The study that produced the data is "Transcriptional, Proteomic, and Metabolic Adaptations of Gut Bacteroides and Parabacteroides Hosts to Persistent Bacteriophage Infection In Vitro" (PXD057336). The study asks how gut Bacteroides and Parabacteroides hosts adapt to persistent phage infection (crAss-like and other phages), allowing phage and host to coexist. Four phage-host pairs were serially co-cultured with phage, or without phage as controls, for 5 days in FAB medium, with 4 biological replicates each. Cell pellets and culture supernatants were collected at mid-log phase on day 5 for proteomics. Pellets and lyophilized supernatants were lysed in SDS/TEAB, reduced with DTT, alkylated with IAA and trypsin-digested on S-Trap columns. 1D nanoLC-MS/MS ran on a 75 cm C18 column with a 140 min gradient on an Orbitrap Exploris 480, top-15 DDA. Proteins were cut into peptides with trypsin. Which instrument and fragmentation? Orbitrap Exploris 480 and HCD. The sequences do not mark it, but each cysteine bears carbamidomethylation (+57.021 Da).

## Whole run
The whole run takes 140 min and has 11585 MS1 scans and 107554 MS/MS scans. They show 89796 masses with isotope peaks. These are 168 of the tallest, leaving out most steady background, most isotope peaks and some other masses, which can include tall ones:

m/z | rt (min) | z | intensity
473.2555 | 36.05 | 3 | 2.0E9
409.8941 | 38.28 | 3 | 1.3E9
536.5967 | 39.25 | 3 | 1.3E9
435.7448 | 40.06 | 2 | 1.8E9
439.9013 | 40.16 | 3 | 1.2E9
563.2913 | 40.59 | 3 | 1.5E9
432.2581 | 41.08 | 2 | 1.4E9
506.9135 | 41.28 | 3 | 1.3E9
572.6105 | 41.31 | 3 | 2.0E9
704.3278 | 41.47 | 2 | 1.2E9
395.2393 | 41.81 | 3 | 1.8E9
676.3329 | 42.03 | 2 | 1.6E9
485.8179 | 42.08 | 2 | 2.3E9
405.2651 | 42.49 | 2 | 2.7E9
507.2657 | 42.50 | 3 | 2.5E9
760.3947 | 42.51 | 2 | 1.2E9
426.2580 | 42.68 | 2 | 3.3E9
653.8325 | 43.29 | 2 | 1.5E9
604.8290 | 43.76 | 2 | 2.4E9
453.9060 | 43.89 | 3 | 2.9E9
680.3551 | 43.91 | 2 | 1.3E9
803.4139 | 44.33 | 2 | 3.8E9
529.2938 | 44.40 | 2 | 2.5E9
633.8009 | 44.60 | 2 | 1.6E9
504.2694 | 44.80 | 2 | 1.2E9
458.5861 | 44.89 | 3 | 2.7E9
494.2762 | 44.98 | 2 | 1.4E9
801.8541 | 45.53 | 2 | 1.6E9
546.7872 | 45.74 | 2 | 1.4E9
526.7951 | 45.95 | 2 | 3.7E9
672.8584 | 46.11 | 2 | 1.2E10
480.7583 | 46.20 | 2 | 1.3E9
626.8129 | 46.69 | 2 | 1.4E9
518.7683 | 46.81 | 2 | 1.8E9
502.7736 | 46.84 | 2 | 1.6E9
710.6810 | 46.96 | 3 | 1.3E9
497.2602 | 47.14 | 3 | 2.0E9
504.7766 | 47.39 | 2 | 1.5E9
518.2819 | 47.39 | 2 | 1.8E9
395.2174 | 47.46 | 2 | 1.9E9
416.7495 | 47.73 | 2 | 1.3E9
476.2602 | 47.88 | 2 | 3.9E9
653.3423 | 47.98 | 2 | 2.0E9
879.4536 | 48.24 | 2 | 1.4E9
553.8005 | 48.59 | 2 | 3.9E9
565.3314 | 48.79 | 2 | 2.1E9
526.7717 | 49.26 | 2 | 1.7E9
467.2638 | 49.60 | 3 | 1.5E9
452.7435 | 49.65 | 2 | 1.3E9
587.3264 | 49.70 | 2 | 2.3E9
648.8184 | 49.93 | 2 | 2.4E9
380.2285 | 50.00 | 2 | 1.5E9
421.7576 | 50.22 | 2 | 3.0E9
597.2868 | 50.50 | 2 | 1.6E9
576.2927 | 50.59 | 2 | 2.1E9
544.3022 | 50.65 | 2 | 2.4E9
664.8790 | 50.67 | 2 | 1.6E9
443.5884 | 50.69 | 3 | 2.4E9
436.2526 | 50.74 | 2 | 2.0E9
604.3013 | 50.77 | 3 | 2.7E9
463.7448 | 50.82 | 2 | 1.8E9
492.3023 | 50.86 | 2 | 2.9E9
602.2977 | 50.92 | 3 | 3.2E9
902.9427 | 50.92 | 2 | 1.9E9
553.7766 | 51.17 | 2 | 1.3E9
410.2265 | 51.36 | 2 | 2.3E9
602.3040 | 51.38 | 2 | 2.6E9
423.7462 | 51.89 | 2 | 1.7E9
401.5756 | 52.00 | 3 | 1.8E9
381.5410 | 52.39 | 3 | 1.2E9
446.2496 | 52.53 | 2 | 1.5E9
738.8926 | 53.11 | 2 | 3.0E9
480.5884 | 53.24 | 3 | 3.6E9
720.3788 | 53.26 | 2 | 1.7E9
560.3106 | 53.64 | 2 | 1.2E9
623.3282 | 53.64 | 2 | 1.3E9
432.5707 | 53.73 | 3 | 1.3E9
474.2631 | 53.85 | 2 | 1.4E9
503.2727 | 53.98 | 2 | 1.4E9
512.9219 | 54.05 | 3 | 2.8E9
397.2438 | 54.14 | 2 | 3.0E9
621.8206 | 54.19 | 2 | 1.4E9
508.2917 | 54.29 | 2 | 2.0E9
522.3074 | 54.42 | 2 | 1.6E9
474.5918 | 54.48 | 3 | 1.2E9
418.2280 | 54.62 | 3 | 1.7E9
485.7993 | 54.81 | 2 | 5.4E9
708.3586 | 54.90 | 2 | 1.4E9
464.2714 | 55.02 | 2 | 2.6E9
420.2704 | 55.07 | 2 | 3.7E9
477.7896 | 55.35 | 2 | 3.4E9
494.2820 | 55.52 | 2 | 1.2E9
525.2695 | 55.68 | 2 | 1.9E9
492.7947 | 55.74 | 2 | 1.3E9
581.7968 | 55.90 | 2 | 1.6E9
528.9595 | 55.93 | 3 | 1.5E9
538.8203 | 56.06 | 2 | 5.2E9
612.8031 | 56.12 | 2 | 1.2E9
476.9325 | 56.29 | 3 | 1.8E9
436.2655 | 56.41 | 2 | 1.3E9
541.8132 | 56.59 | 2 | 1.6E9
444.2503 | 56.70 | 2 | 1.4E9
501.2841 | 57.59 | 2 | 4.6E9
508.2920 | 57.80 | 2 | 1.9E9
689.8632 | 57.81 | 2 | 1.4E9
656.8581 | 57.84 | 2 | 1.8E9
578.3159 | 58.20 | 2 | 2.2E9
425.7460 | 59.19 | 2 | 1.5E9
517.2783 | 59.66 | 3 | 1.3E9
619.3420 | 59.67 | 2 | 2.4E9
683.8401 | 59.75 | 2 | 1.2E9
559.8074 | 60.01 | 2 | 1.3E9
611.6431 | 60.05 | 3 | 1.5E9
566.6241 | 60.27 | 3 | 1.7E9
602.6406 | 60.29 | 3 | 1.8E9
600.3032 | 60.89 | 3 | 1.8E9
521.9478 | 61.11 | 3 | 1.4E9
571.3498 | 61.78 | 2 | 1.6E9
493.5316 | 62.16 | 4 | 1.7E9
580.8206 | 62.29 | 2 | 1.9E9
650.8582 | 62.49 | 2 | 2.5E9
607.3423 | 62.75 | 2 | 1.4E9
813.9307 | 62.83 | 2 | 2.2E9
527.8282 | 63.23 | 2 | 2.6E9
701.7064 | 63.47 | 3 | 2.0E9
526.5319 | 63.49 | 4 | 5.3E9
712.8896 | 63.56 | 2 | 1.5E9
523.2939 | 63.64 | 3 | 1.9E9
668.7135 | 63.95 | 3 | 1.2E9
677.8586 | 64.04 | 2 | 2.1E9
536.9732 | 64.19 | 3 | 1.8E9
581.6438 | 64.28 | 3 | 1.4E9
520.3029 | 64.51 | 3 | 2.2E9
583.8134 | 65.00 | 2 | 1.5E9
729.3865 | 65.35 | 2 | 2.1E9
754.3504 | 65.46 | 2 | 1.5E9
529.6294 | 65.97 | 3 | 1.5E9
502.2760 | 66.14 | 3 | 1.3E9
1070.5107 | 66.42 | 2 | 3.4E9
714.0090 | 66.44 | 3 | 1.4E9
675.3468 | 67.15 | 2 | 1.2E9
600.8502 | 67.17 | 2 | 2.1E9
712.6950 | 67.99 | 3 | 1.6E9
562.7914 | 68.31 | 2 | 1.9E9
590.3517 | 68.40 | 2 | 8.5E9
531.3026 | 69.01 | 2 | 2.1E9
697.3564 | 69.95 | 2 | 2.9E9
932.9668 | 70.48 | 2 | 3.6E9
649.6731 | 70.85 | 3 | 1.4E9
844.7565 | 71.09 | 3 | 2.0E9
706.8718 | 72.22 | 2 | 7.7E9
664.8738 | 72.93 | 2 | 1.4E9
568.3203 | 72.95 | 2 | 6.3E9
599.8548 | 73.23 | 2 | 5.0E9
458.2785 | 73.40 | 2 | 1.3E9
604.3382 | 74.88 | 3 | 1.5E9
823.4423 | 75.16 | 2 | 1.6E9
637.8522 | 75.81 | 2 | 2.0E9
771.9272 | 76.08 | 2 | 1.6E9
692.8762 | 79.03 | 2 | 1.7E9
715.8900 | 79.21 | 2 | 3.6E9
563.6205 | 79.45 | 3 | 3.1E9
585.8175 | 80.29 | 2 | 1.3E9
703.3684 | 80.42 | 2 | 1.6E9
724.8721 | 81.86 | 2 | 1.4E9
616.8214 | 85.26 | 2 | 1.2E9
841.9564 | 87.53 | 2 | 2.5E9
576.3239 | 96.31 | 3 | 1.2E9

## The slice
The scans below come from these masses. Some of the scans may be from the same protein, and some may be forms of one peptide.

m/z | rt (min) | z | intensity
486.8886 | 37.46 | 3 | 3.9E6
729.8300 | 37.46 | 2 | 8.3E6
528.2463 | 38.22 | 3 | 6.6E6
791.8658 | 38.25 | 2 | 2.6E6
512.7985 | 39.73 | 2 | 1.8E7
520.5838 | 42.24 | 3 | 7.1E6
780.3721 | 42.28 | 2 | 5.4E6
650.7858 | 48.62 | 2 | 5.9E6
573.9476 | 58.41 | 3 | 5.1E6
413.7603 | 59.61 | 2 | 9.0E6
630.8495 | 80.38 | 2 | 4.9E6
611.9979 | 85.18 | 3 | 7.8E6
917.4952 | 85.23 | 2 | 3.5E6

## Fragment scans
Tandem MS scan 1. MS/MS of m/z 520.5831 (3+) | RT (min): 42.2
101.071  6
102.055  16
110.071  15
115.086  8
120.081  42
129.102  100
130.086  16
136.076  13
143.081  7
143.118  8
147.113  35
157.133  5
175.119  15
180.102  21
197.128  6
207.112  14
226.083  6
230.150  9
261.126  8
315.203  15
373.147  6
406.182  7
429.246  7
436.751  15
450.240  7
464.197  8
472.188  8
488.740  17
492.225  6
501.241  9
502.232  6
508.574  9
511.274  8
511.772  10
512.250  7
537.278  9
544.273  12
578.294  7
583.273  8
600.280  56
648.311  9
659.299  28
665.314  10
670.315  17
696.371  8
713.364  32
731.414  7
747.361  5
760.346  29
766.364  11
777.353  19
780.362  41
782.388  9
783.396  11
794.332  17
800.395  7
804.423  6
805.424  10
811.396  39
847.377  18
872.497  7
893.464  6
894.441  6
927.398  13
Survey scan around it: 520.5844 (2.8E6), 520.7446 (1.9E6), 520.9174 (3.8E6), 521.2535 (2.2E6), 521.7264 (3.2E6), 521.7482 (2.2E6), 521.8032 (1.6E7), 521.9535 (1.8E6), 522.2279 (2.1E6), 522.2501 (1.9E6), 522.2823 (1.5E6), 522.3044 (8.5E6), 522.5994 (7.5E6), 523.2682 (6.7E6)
Interpreted peaks: 147.113 [y1]; 315.203 [y3]; 429.246 [y4]; 544.273 [y5]; 659.299 [y6]; 760.346 [y7]; 847.377 [y8]; 600.280 [b5]; 713.364 [b6]; 800.395 [b7]; 129.102 [y1-H2O]; 130.086 [y1-NH3]; 782.388 [b7-H2O]; 472.188 [internal-PCVD]
Peptide call: KPCVDISTDDNPAK (99%)
Protein: site-specific DNA-methyltransferase (adenine-specific) (DWX27_01965, A0A412PJZ8, Bacteroides intestinalis)
Looks chimeric with: TKDFVAMTK [z=2] - 230.150 [b2]; 450.240 [y4]; 696.371 [y6]; 811.396 [y7]; 894.441 [b8]

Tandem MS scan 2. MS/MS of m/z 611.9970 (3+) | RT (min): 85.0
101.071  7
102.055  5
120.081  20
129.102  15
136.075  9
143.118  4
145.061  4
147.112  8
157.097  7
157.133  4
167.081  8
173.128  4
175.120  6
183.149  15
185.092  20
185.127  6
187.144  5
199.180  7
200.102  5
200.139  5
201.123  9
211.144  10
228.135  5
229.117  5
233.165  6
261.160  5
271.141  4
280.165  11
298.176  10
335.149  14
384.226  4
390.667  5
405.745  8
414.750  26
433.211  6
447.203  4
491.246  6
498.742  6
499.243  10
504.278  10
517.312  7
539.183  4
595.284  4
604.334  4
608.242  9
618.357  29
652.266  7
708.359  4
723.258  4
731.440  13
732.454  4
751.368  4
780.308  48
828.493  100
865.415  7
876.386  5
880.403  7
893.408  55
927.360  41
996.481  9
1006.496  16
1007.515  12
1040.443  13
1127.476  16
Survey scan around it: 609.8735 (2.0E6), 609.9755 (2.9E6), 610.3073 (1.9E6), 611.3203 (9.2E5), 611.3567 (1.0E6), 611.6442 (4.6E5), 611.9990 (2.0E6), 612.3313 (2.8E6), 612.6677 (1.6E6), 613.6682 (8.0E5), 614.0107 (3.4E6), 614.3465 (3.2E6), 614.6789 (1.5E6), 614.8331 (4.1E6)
Interpreted peaks: 175.120 [y1]; 517.312 [y4]; 618.357 [y5]; 731.440 [y6]; 828.493 [y7]; 414.750 [y7++]; 539.183 [b5]; 652.266 [b6]; 390.667 [b7++]; 893.408 [b8]; 447.203 [b8++]; 1006.496 [b9]; 405.745 [y7-H2O++]; 876.386 [b8-NH3]; 865.415 [a8]; 101.071 [Q immonium]
Peptide call: DNDGHLQLIPLTTIQR (99%)
Protein: site-specific DNA-methyltransferase (adenine-specific) (DWX27_01965, A0A412PJZ8, Bacteroides intestinalis)

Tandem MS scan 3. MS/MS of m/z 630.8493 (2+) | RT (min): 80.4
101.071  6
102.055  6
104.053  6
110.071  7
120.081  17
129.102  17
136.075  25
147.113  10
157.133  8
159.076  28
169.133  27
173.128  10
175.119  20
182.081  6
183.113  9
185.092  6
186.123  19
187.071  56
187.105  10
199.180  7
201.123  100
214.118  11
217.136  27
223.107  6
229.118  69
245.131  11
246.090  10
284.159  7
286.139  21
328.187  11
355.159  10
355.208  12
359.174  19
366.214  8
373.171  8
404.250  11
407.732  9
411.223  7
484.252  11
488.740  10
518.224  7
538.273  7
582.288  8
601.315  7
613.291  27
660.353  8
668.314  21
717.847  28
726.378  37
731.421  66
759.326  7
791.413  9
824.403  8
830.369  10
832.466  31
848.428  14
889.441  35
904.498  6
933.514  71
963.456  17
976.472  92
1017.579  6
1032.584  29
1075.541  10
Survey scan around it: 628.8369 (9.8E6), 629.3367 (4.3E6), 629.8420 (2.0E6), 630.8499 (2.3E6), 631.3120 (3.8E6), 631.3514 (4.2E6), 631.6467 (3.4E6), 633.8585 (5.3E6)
Interpreted peaks: 175.119 [y1]; 731.421 [y6]; 366.214 [y6++]; 832.466 [y7]; 933.514 [y8]; 1032.584 [y9]; 229.118 [b2]; 328.187 [b3]; 407.732 [y7-H2O++]; 411.223 [b4-H2O]; 201.123 [a2]; 120.081 [F immonium]
Peptide call: DIVTTPNFVVR (99%)
Protein: site-specific DNA-methyltransferase (adenine-specific) (DWX27_01965, A0A412PJZ8, Bacteroides intestinalis)
Looks chimeric with: LMNVVGDSIDGMKELDR [z=3] - 245.131 [b2]; 359.174 [b3]; 791.413 [y6]; 848.428 [y7]; 963.456 [y8]

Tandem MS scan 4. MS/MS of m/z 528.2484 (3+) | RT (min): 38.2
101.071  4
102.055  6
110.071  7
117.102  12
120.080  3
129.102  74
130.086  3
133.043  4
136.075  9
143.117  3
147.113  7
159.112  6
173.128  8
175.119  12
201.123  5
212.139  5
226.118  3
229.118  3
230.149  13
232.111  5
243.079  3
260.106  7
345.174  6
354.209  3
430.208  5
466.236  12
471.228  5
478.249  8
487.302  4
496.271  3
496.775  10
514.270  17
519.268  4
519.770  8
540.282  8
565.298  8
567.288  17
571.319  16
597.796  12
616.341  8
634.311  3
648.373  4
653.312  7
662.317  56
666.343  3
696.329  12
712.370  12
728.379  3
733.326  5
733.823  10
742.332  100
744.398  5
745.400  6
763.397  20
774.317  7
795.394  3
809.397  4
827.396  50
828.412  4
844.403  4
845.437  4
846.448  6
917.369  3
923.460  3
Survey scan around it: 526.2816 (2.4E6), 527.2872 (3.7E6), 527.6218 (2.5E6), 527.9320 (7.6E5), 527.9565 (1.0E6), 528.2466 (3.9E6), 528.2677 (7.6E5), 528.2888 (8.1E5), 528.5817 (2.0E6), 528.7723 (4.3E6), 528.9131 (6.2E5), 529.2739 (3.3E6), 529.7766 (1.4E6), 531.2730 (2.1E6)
Interpreted peaks: 175.119 [y1]; 466.236 [y3]; 567.288 [y4]; 696.329 [y5]; 923.460 [y7]; 540.282 [y8++]; 597.796 [y9++]; 662.317 [y10++]; 742.332 [y11++]; 260.106 [b2]; 774.317 [b6]; 653.312 [y10-H2O++]; 733.326 [y11-H2O++]; 733.823 [y11-NH3++]; 232.111 [a2]; 101.071 [Q immonium]; 102.055 [E immonium]; 133.043 [C(cam) immonium]; 136.075 [Y immonium]
Peptide call: VCEDRNIETYQR (99%)
Protein: site-specific DNA-methyltransferase (adenine-specific) (DWX27_01965, A0A412PJZ8, Bacteroides intestinalis)
Looks chimeric with: TKDFVAM(+15.99)TK [z=2] - 147.113 [y1]; 230.149 [b2]; 345.174 [b3]; 565.298 [y5]; 712.370 [y6]; 827.396 [y7]

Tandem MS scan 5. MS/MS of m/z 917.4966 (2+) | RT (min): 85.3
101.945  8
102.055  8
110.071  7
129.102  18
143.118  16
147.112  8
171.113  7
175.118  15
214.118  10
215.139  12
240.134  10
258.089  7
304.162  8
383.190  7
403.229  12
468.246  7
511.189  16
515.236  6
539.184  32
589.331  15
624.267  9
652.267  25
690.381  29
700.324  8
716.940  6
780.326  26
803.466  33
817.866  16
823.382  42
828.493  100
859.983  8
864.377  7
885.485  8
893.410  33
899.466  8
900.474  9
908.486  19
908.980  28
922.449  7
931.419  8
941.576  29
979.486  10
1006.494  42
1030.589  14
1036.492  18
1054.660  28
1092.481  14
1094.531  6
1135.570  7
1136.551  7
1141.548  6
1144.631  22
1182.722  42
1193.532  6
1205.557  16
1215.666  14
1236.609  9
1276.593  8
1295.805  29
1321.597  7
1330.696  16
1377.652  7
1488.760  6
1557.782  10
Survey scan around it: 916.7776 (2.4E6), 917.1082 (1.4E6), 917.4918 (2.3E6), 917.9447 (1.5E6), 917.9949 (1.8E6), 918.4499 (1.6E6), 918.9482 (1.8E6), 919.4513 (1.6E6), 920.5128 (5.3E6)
The same neutral mass as scan 2, at another charge and at about the same time. The peaks in common include scan 2's b5, b6, b8, b9, y1 and y7.
Interpreted peaks: 175.118 [y1]; 828.493 [y7]; 941.576 [y8]; 1054.660 [y9]; 1182.722 [y10]; 1295.805 [y11]; 716.940 [y12++]; 859.983 [y15++]; 539.184 [b5]; 652.267 [b6]; 780.326 [b7]; 893.410 [b8]; 1006.494 [b9]; 511.189 [a5]; 908.486 [precursor-H2O++]; 908.980 [precursor-NH3++]; 215.139 [internal-LT]; 110.071 [H immonium]
Peptide call: DNDGHLQLIPLTTIQR (99%)
Protein: site-specific DNA-methyltransferase (adenine-specific) (DWX27_01965, A0A412PJZ8, Bacteroides intestinalis)
Looks chimeric with: EIDGVKCEPIEELTVNVPEEYASK [z=3] - 147.112 [y1]; 468.246 [y4]; 823.382 [y7]; 922.449 [y8]; 931.419 [b8]; 1036.492 [y9]; 1141.548 [b10]; 1236.609 [y11]

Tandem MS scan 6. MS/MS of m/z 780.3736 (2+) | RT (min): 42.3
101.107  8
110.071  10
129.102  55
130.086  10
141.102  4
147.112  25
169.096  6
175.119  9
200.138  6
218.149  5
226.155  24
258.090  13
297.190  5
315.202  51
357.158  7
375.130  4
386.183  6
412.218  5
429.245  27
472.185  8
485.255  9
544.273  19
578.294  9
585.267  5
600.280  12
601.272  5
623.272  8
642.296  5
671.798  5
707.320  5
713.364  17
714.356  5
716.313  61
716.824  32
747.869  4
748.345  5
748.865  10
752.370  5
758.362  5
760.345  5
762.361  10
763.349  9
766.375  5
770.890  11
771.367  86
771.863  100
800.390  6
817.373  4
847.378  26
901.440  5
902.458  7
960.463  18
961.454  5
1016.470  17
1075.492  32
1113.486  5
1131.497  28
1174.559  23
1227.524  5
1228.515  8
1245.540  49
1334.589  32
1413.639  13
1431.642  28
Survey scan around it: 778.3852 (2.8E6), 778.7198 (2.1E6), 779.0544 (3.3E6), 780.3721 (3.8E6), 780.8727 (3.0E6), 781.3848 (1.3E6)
Same neutral mass as scan 1, at another charge and at about the same time. Recurring here: that scan's b6, b7, y1, y3, y4, y5, y7 and y8.
Interpreted peaks: 147.112 [y1]; 218.149 [y2]; 315.202 [y3]; 429.245 [y4]; 544.273 [y5]; 760.345 [y7]; 847.378 [y8]; 960.463 [y9]; 1075.492 [y10]; 1174.559 [y11]; 1334.589 [y12]; 1431.642 [y13]; 226.155 [b2]; 386.183 [b3]; 485.255 [b4]; 600.280 [b5]; 713.364 [b6]; 800.390 [b7]; 901.440 [b8]; 1016.470 [b9]; 1131.497 [b10]; 1245.540 [b11]; 623.272 [b11++]; 671.798 [b12++]; 1413.639 [b13]; 707.320 [b13++]; 129.102 [y1-H2O]; 130.086 [y1-NH3]; 200.138 [y2-H2O]; 297.190 [y3-H2O]; 412.218 [y4-NH3]; 1113.486 [b10-H2O]; 1227.524 [b11-H2O]; 1228.515 [b11-NH3]; 101.107 [a1]; 771.367 [precursor-H2O++]; 771.863 [precursor-NH3++]; 141.102 [internal-PA-CO]; 169.096 [internal-PA]; 258.090 [internal-PC]; 357.158 [internal-PCV]; 375.130 [internal-CVD]; 472.185 [internal-PCVD]; 585.267 [internal-PCVDI]
Peptide call: KPCVDISTDDNPAK (99%)
Protein: site-specific DNA-methyltransferase (adenine-specific) (DWX27_01965, A0A412PJZ8, Bacteroides intestinalis)

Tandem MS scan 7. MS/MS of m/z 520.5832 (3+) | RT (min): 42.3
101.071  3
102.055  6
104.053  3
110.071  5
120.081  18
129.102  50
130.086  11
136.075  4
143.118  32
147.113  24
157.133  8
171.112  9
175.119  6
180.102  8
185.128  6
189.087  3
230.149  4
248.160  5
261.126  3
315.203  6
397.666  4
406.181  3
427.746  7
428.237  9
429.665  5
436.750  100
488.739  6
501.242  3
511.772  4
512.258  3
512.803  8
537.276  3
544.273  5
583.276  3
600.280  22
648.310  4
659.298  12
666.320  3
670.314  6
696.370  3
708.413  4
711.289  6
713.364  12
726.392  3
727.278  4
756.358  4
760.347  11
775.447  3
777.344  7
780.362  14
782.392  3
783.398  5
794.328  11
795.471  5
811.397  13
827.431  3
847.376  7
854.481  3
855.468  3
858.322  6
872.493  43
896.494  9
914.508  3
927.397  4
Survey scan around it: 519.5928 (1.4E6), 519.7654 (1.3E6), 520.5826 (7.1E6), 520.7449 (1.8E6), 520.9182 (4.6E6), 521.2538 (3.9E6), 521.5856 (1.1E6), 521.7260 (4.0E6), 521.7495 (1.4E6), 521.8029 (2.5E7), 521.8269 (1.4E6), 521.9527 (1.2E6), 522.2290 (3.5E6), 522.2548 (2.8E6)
The same precursor as scan 1 and at about the same time. Shared peaks include scan 1's b5, b6, y1, y3, y5, y6, y7 and y8.
Interpreted peaks: 147.113 [y1]; 315.203 [y3]; 544.273 [y5]; 659.298 [y6]; 760.347 [y7]; 847.376 [y8]; 600.280 [b5]; 713.364 [b6]; 129.102 [y1-H2O]; 130.086 [y1-NH3]; 782.392 [b7-H2O]
Peptide call: KPCVDISTDDNPAK (99%)
Protein: site-specific DNA-methyltransferase (adenine-specific) (DWX27_01965, A0A412PJZ8, Bacteroides intestinalis)
Looks chimeric with: IM(+15.99)NESQFR [z=2] - 175.119 [y1]; 261.126 [b2]; 537.276 [y4]; 666.320 [y5]; 780.362 [y6]; 927.397 [y7]

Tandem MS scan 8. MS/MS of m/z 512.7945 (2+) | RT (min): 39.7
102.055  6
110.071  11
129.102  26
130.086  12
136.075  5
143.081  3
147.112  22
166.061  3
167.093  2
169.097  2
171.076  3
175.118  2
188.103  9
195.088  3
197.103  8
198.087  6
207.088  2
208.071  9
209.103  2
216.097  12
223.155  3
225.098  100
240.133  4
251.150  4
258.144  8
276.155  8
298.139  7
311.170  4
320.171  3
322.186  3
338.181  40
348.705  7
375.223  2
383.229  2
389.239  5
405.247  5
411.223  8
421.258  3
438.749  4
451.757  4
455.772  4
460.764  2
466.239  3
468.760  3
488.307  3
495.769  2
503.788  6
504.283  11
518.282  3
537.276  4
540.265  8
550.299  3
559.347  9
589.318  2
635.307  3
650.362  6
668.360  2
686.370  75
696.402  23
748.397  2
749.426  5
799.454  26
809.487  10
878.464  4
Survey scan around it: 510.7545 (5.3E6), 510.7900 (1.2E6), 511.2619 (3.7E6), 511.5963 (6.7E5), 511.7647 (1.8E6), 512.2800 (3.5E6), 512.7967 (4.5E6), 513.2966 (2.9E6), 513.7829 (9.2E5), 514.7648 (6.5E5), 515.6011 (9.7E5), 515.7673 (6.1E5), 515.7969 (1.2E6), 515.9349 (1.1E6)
Interpreted peaks: 147.112 [y1]; 276.155 [y2]; 375.223 [y3]; 488.307 [y4]; 559.347 [y5]; 696.402 [y6]; 348.705 [y6++]; 809.487 [y7]; 405.247 [y7++]; 455.772 [y8++]; 216.097 [b2]; 466.239 [b4]; 537.276 [b5]; 650.362 [b6]; 749.426 [b7]; 878.464 [b8]; 129.102 [y1-H2O]; 130.086 [y1-NH3]; 258.144 [y2-H2O]; 198.087 [b2-H2O]; 311.170 [b3-H2O]; 188.103 [a2]; 503.788 [precursor-H2O++]; 504.283 [precursor-NH3++]; 322.186 [internal-IHA]; 421.258 [internal-HALV]; 102.055 [E immonium]; 110.071 [H immonium]
Peptide call: NTIHALVEK (99%)
Protein: site-specific DNA-methyltransferase (adenine-specific) (DWX27_01965, A0A412PJZ8, Bacteroides intestinalis)
Looks chimeric with: SHIPAELEK [z=2] - 225.098 [b2]; 338.181 [b3]; 389.239 [y3]; 518.282 [y4]; 589.318 [y5]; 686.370 [y6]; 748.397 [b7]; 799.454 [y7]

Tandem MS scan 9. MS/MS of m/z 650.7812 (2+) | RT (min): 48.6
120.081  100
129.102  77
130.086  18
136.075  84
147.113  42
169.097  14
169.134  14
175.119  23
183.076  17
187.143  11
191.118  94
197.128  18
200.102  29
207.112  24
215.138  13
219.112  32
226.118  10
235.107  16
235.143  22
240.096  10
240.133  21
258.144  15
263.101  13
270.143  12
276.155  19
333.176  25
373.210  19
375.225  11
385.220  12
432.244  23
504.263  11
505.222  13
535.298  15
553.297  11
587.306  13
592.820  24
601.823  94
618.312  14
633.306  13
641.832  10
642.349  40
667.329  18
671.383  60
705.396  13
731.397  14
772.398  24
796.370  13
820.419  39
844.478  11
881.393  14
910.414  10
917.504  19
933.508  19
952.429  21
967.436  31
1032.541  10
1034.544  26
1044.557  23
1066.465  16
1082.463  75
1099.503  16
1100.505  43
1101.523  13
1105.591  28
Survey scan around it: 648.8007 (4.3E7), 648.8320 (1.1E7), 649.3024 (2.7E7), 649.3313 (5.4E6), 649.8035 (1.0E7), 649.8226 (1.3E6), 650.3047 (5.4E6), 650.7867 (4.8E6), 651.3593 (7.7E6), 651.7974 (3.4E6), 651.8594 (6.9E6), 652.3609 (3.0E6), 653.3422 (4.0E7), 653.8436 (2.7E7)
Interpreted peaks: 147.113 [y1]; 276.155 [y2]; 375.225 [y3]; 504.263 [y4]; 667.329 [y5]; 796.370 [y6]; 910.414 [y7]; 967.436 [y8]; 1082.463 [y9]; 219.112 [b2]; 129.102 [y1-H2O]; 130.086 [y1-NH3]; 258.144 [y2-H2O]; 191.118 [a2]; 120.081 [F immonium]; 136.075 [Y immonium]
Peptide call: AFDGNEYEVEK (90%)
Protein: site-specific DNA-methyltransferase (adenine-specific) (DWX27_01965, A0A412PJZ8, Bacteroides intestinalis)

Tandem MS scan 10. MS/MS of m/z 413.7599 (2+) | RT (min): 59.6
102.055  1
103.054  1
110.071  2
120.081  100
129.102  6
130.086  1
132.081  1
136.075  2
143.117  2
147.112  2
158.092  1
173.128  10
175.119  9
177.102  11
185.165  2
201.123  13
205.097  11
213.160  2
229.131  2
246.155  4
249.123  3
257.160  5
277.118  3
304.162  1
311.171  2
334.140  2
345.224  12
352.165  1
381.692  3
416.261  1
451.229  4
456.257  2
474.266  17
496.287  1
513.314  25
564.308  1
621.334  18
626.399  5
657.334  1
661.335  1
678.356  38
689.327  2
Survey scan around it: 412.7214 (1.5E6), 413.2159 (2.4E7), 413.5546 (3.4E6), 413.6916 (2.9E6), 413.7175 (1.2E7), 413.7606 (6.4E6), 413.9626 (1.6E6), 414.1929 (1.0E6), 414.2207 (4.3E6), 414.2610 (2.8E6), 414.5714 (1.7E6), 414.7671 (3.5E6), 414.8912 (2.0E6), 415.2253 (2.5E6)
Interpreted peaks: 175.119 [y1]; 416.261 [y3]; 513.314 [y4]; 257.160 [y4++]; 626.399 [y5]; 201.123 [b2]; 158.092 [y1-NH3]; 496.287 [y4-NH3]; 173.128 [a2]
Peptide call: SLIPLQR (95%)
Protein: site-specific DNA-methyltransferase (adenine-specific) (DWX27_01965, A0A412PJZ8, Bacteroides intestinalis)
Looks chimeric with: FGFEVAR [z=2] - 205.097 [b2]; 246.155 [y2]; 345.224 [y3]; 352.165 [b3]; 474.266 [y4]; 621.334 [y5]; 678.356 [y6]

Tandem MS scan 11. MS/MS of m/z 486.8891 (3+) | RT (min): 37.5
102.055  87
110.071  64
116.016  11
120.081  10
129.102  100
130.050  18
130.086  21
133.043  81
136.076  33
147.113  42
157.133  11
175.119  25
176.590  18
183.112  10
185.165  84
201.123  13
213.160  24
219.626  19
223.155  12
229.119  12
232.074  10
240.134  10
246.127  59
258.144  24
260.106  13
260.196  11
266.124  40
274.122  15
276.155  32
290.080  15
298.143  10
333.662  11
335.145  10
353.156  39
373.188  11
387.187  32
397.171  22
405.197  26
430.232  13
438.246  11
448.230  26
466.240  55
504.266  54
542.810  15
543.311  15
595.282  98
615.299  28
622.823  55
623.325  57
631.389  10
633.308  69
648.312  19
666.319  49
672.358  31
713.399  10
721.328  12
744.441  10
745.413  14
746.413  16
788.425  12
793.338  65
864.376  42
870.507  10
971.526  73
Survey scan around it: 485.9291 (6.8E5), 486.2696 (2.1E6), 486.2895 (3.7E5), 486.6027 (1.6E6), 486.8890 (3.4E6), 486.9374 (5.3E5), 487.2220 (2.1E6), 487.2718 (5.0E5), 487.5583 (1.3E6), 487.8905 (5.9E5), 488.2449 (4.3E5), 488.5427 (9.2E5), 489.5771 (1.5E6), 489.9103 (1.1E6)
Interpreted peaks: 147.113 [y1]; 276.155 [y2]; 405.197 [y3]; 504.266 [y4]; 633.308 [y5]; 793.338 [y6]; 397.171 [y6++]; 864.376 [y7]; 266.124 [b2]; 353.156 [b3]; 466.240 [b4]; 595.282 [b5]; 298.143 [b5++]; 666.319 [b6]; 333.662 [b6++]; 129.102 [y1-H2O]; 130.086 [y1-NH3]; 258.144 [y2-H2O]; 387.187 [y3-H2O]; 615.299 [y5-H2O]; 335.145 [b3-H2O]; 448.230 [b4-H2O]; 648.312 [b6-H2O]; 438.246 [a4]; 183.112 [internal-SL-H2O]; 201.123 [internal-SL]; 229.119 [internal-EV]; 232.074 [internal-AC]; 290.080 [internal-CE]; 102.055 [E immonium]; 110.071 [H immonium]; 133.043 [C(cam) immonium]
Peptide call: HQSLEACEVEEK (99%)
Protein: site-specific DNA-methyltransferase (adenine-specific) (DWX27_01965, A0A412PJZ8, Bacteroides intestinalis)
Looks chimeric with: IVCIPQDKEAKR [z=3] - 175.119 [y1]; 213.160 [b2]; 373.188 [b3]; 631.389 [y5]; 746.413 [y6]; 971.526 [y8]

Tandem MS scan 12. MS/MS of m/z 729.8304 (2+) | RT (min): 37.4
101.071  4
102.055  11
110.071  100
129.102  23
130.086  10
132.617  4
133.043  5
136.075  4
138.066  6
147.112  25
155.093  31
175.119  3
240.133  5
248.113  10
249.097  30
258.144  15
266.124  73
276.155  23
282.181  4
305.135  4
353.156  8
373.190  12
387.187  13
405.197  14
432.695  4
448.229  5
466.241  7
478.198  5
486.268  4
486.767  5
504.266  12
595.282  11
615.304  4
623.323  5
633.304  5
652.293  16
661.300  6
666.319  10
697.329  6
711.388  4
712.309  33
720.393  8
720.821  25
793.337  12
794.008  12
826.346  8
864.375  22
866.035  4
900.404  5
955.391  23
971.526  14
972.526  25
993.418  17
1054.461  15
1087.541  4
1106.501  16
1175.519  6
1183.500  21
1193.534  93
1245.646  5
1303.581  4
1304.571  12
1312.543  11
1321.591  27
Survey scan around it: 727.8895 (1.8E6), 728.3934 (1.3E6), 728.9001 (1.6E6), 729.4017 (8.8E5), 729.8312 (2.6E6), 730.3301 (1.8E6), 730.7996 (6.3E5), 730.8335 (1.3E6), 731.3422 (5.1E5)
Same neutral mass as scan 11, at another charge and at about the same time. Shared peaks include scan 11's b6, y1, y2, y3, y4, y5, y6 and y7.
Interpreted peaks: 147.112 [y1]; 276.155 [y2]; 405.197 [y3]; 504.266 [y4]; 633.304 [y5]; 793.337 [y6]; 864.375 [y7]; 432.695 [y7++]; 993.418 [y8]; 1106.501 [y9]; 1193.534 [y10]; 1321.591 [y11]; 661.300 [y11++]; 266.124 [b2]; 353.156 [b3]; 466.241 [b4]; 595.282 [b5]; 666.319 [b6]; 826.346 [b7]; 955.391 [b8]; 478.198 [b8++]; 1054.461 [b9]; 1183.500 [b10]; 1312.543 [b11]; 129.102 [y1-H2O]; 130.086 [y1-NH3]; 258.144 [y2-H2O]; 387.187 [y3-H2O]; 1175.519 [y10-H2O]; 1303.581 [y11-H2O]; 1304.571 [y11-NH3]; 652.293 [y11-H2O++]; 248.113 [b2-H2O]; 249.097 [b2-NH3]; 448.229 [b4-H2O]; 720.821 [precursor-H2O++]; 101.071 [Q immonium]; 102.055 [E immonium]; 110.071 [H immonium]; 133.043 [C(cam) immonium]
Peptide call: HQSLEACEVEEK (99%)
Protein: site-specific DNA-methyltransferase (adenine-specific) (DWX27_01965, A0A412PJZ8, Bacteroides intestinalis)

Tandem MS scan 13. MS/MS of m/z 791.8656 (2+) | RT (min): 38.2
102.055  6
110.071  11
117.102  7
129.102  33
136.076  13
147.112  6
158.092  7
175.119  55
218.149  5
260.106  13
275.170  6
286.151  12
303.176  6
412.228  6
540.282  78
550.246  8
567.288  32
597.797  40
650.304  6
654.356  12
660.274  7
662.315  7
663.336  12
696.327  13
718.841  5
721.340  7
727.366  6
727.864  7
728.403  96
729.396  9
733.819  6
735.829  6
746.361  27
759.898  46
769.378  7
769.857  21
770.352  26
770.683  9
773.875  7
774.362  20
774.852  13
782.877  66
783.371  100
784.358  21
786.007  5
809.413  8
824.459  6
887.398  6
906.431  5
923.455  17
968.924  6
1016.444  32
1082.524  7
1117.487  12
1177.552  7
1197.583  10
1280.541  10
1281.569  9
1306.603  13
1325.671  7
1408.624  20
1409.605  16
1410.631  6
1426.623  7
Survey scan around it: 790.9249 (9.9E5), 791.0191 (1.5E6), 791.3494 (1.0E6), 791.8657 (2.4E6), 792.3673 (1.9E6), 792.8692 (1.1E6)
The same neutral mass as scan 4, at another charge and at about the same time. Shared peaks include that scan's b2, y1, y4, y5, y7, y8++, y9++ and y10++.
Interpreted peaks: 175.119 [y1]; 303.176 [y2]; 567.288 [y4]; 696.327 [y5]; 809.413 [y6]; 923.455 [y7]; 540.282 [y8++]; 597.797 [y9++]; 662.315 [y10++]; 260.106 [b2]; 660.274 [b5]; 887.398 [b7]; 1016.444 [b8]; 1117.487 [b9]; 1408.624 [b11]; 158.092 [y1-NH3]; 286.151 [y2-NH3]; 906.431 [y7-NH3]; 1177.552 [y9-NH3]; 1306.603 [y10-NH3]; 733.819 [y11-NH3++]; 550.246 [b9-H2O++]; 102.055 [E immonium]; 136.076 [Y immonium]
Peptide call: VCEDRNIETYQR (99%)
Protein: site-specific DNA-methyltransferase (adenine-specific) (DWX27_01965, A0A412PJZ8, Bacteroides intestinalis)
Looks chimeric with: EQKDEEAVLEHAGK [z=2] - 147.112 [y1]; 275.170 [y3]; 412.228 [y4]; 654.356 [y6]; 824.459 [y8]; 1325.671 [y12]

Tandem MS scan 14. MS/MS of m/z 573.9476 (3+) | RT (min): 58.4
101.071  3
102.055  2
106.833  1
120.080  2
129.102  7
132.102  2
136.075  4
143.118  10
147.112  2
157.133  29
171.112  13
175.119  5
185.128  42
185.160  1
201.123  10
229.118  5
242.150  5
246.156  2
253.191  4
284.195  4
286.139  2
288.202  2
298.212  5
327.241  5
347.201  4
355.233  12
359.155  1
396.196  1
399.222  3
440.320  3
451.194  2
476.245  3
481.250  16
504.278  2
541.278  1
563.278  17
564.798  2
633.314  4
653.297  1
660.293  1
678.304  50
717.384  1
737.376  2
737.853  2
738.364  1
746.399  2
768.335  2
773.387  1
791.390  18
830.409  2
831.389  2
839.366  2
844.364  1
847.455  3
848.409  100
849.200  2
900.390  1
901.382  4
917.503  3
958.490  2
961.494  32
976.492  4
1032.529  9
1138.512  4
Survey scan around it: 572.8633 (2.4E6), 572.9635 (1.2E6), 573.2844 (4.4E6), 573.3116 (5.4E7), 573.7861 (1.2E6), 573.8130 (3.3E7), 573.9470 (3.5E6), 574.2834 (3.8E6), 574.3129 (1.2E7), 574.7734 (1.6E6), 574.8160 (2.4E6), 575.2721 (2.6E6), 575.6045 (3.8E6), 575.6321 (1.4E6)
Interpreted peaks: 175.119 [y1]; 653.297 [y4]; 768.335 [y5]; 839.366 [y6]; 1138.512 [y9]; 229.118 [b2]; 737.853 [y12-NH3++]; 201.123 [a2]; 101.071 [Q immonium]; 102.055 [E immonium]; 136.075 [Y immonium]
Peptide call: DIQPKPTTADEWYR (90%)
Protein: site-specific DNA-methyltransferase (adenine-specific) (DWX27_01965, A0A412PJZ8, Bacteroides intestinalis)
Looks chimeric with: LAIGIDSETAR [z=2] - 185.128 [b2]; 246.156 [y2]; 298.212 [b3]; 347.201 [y3]; 355.233 [b4]; 476.245 [y4]; 563.278 [y5]; 678.304 [y6]; 791.390 [y7]; 848.409 [y8]; 961.494 [y9]; 1032.529 [y10]

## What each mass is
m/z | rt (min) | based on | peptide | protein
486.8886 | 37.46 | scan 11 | HQSLEACEVEEK | site-specific DNA-methyltransferase (adenine-specific) (A0A412PJZ8)
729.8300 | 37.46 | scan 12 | HQSLEACEVEEK | site-specific DNA-methyltransferase (adenine-specific) (A0A412PJZ8)
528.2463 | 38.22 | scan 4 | VCEDRNIETYQR | site-specific DNA-methyltransferase (adenine-specific) (A0A412PJZ8)
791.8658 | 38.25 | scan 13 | VCEDRNIETYQR | site-specific DNA-methyltransferase (adenine-specific) (A0A412PJZ8)
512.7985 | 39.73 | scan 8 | NTIHALVEK | site-specific DNA-methyltransferase (adenine-specific) (A0A412PJZ8)
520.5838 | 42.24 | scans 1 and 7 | KPCVDISTDDNPAK | site-specific DNA-methyltransferase (adenine-specific) (A0A412PJZ8)
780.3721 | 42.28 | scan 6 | KPCVDISTDDNPAK | site-specific DNA-methyltransferase (adenine-specific) (A0A412PJZ8)
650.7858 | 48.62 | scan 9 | AFDGNEYEVEK | site-specific DNA-methyltransferase (adenine-specific) (A0A412PJZ8)
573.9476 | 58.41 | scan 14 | DIQPKPTTADEWYR | site-specific DNA-methyltransferase (adenine-specific) (A0A412PJZ8)
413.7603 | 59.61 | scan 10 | SLIPLQR | site-specific DNA-methyltransferase (adenine-specific) (A0A412PJZ8)
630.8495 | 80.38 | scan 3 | DIVTTPNFVVR | site-specific DNA-methyltransferase (adenine-specific) (A0A412PJZ8)
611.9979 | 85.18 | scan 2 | DNDGHLQLIPLTTIQR | site-specific DNA-methyltransferase (adenine-specific) (A0A412PJZ8)
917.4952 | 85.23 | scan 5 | DNDGHLQLIPLTTIQR | site-specific DNA-methyltransferase (adenine-specific) (A0A412PJZ8)

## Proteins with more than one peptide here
- Scans 1, 2, 3, 4, 5, 6, 7, 8, 9, 10, 11, 12, 13 and 14: 9 peptides of site-specific DNA-methyltransferase (adenine-specific) (DWX27_01965, A0A412PJZ8, Bacteroides intestinalis). These scans cover residues 8-16, 98-111, 245-256, 356-366, 731-741, 776-791, 813-826, 830-841 and 963-969 of its 1006 residues.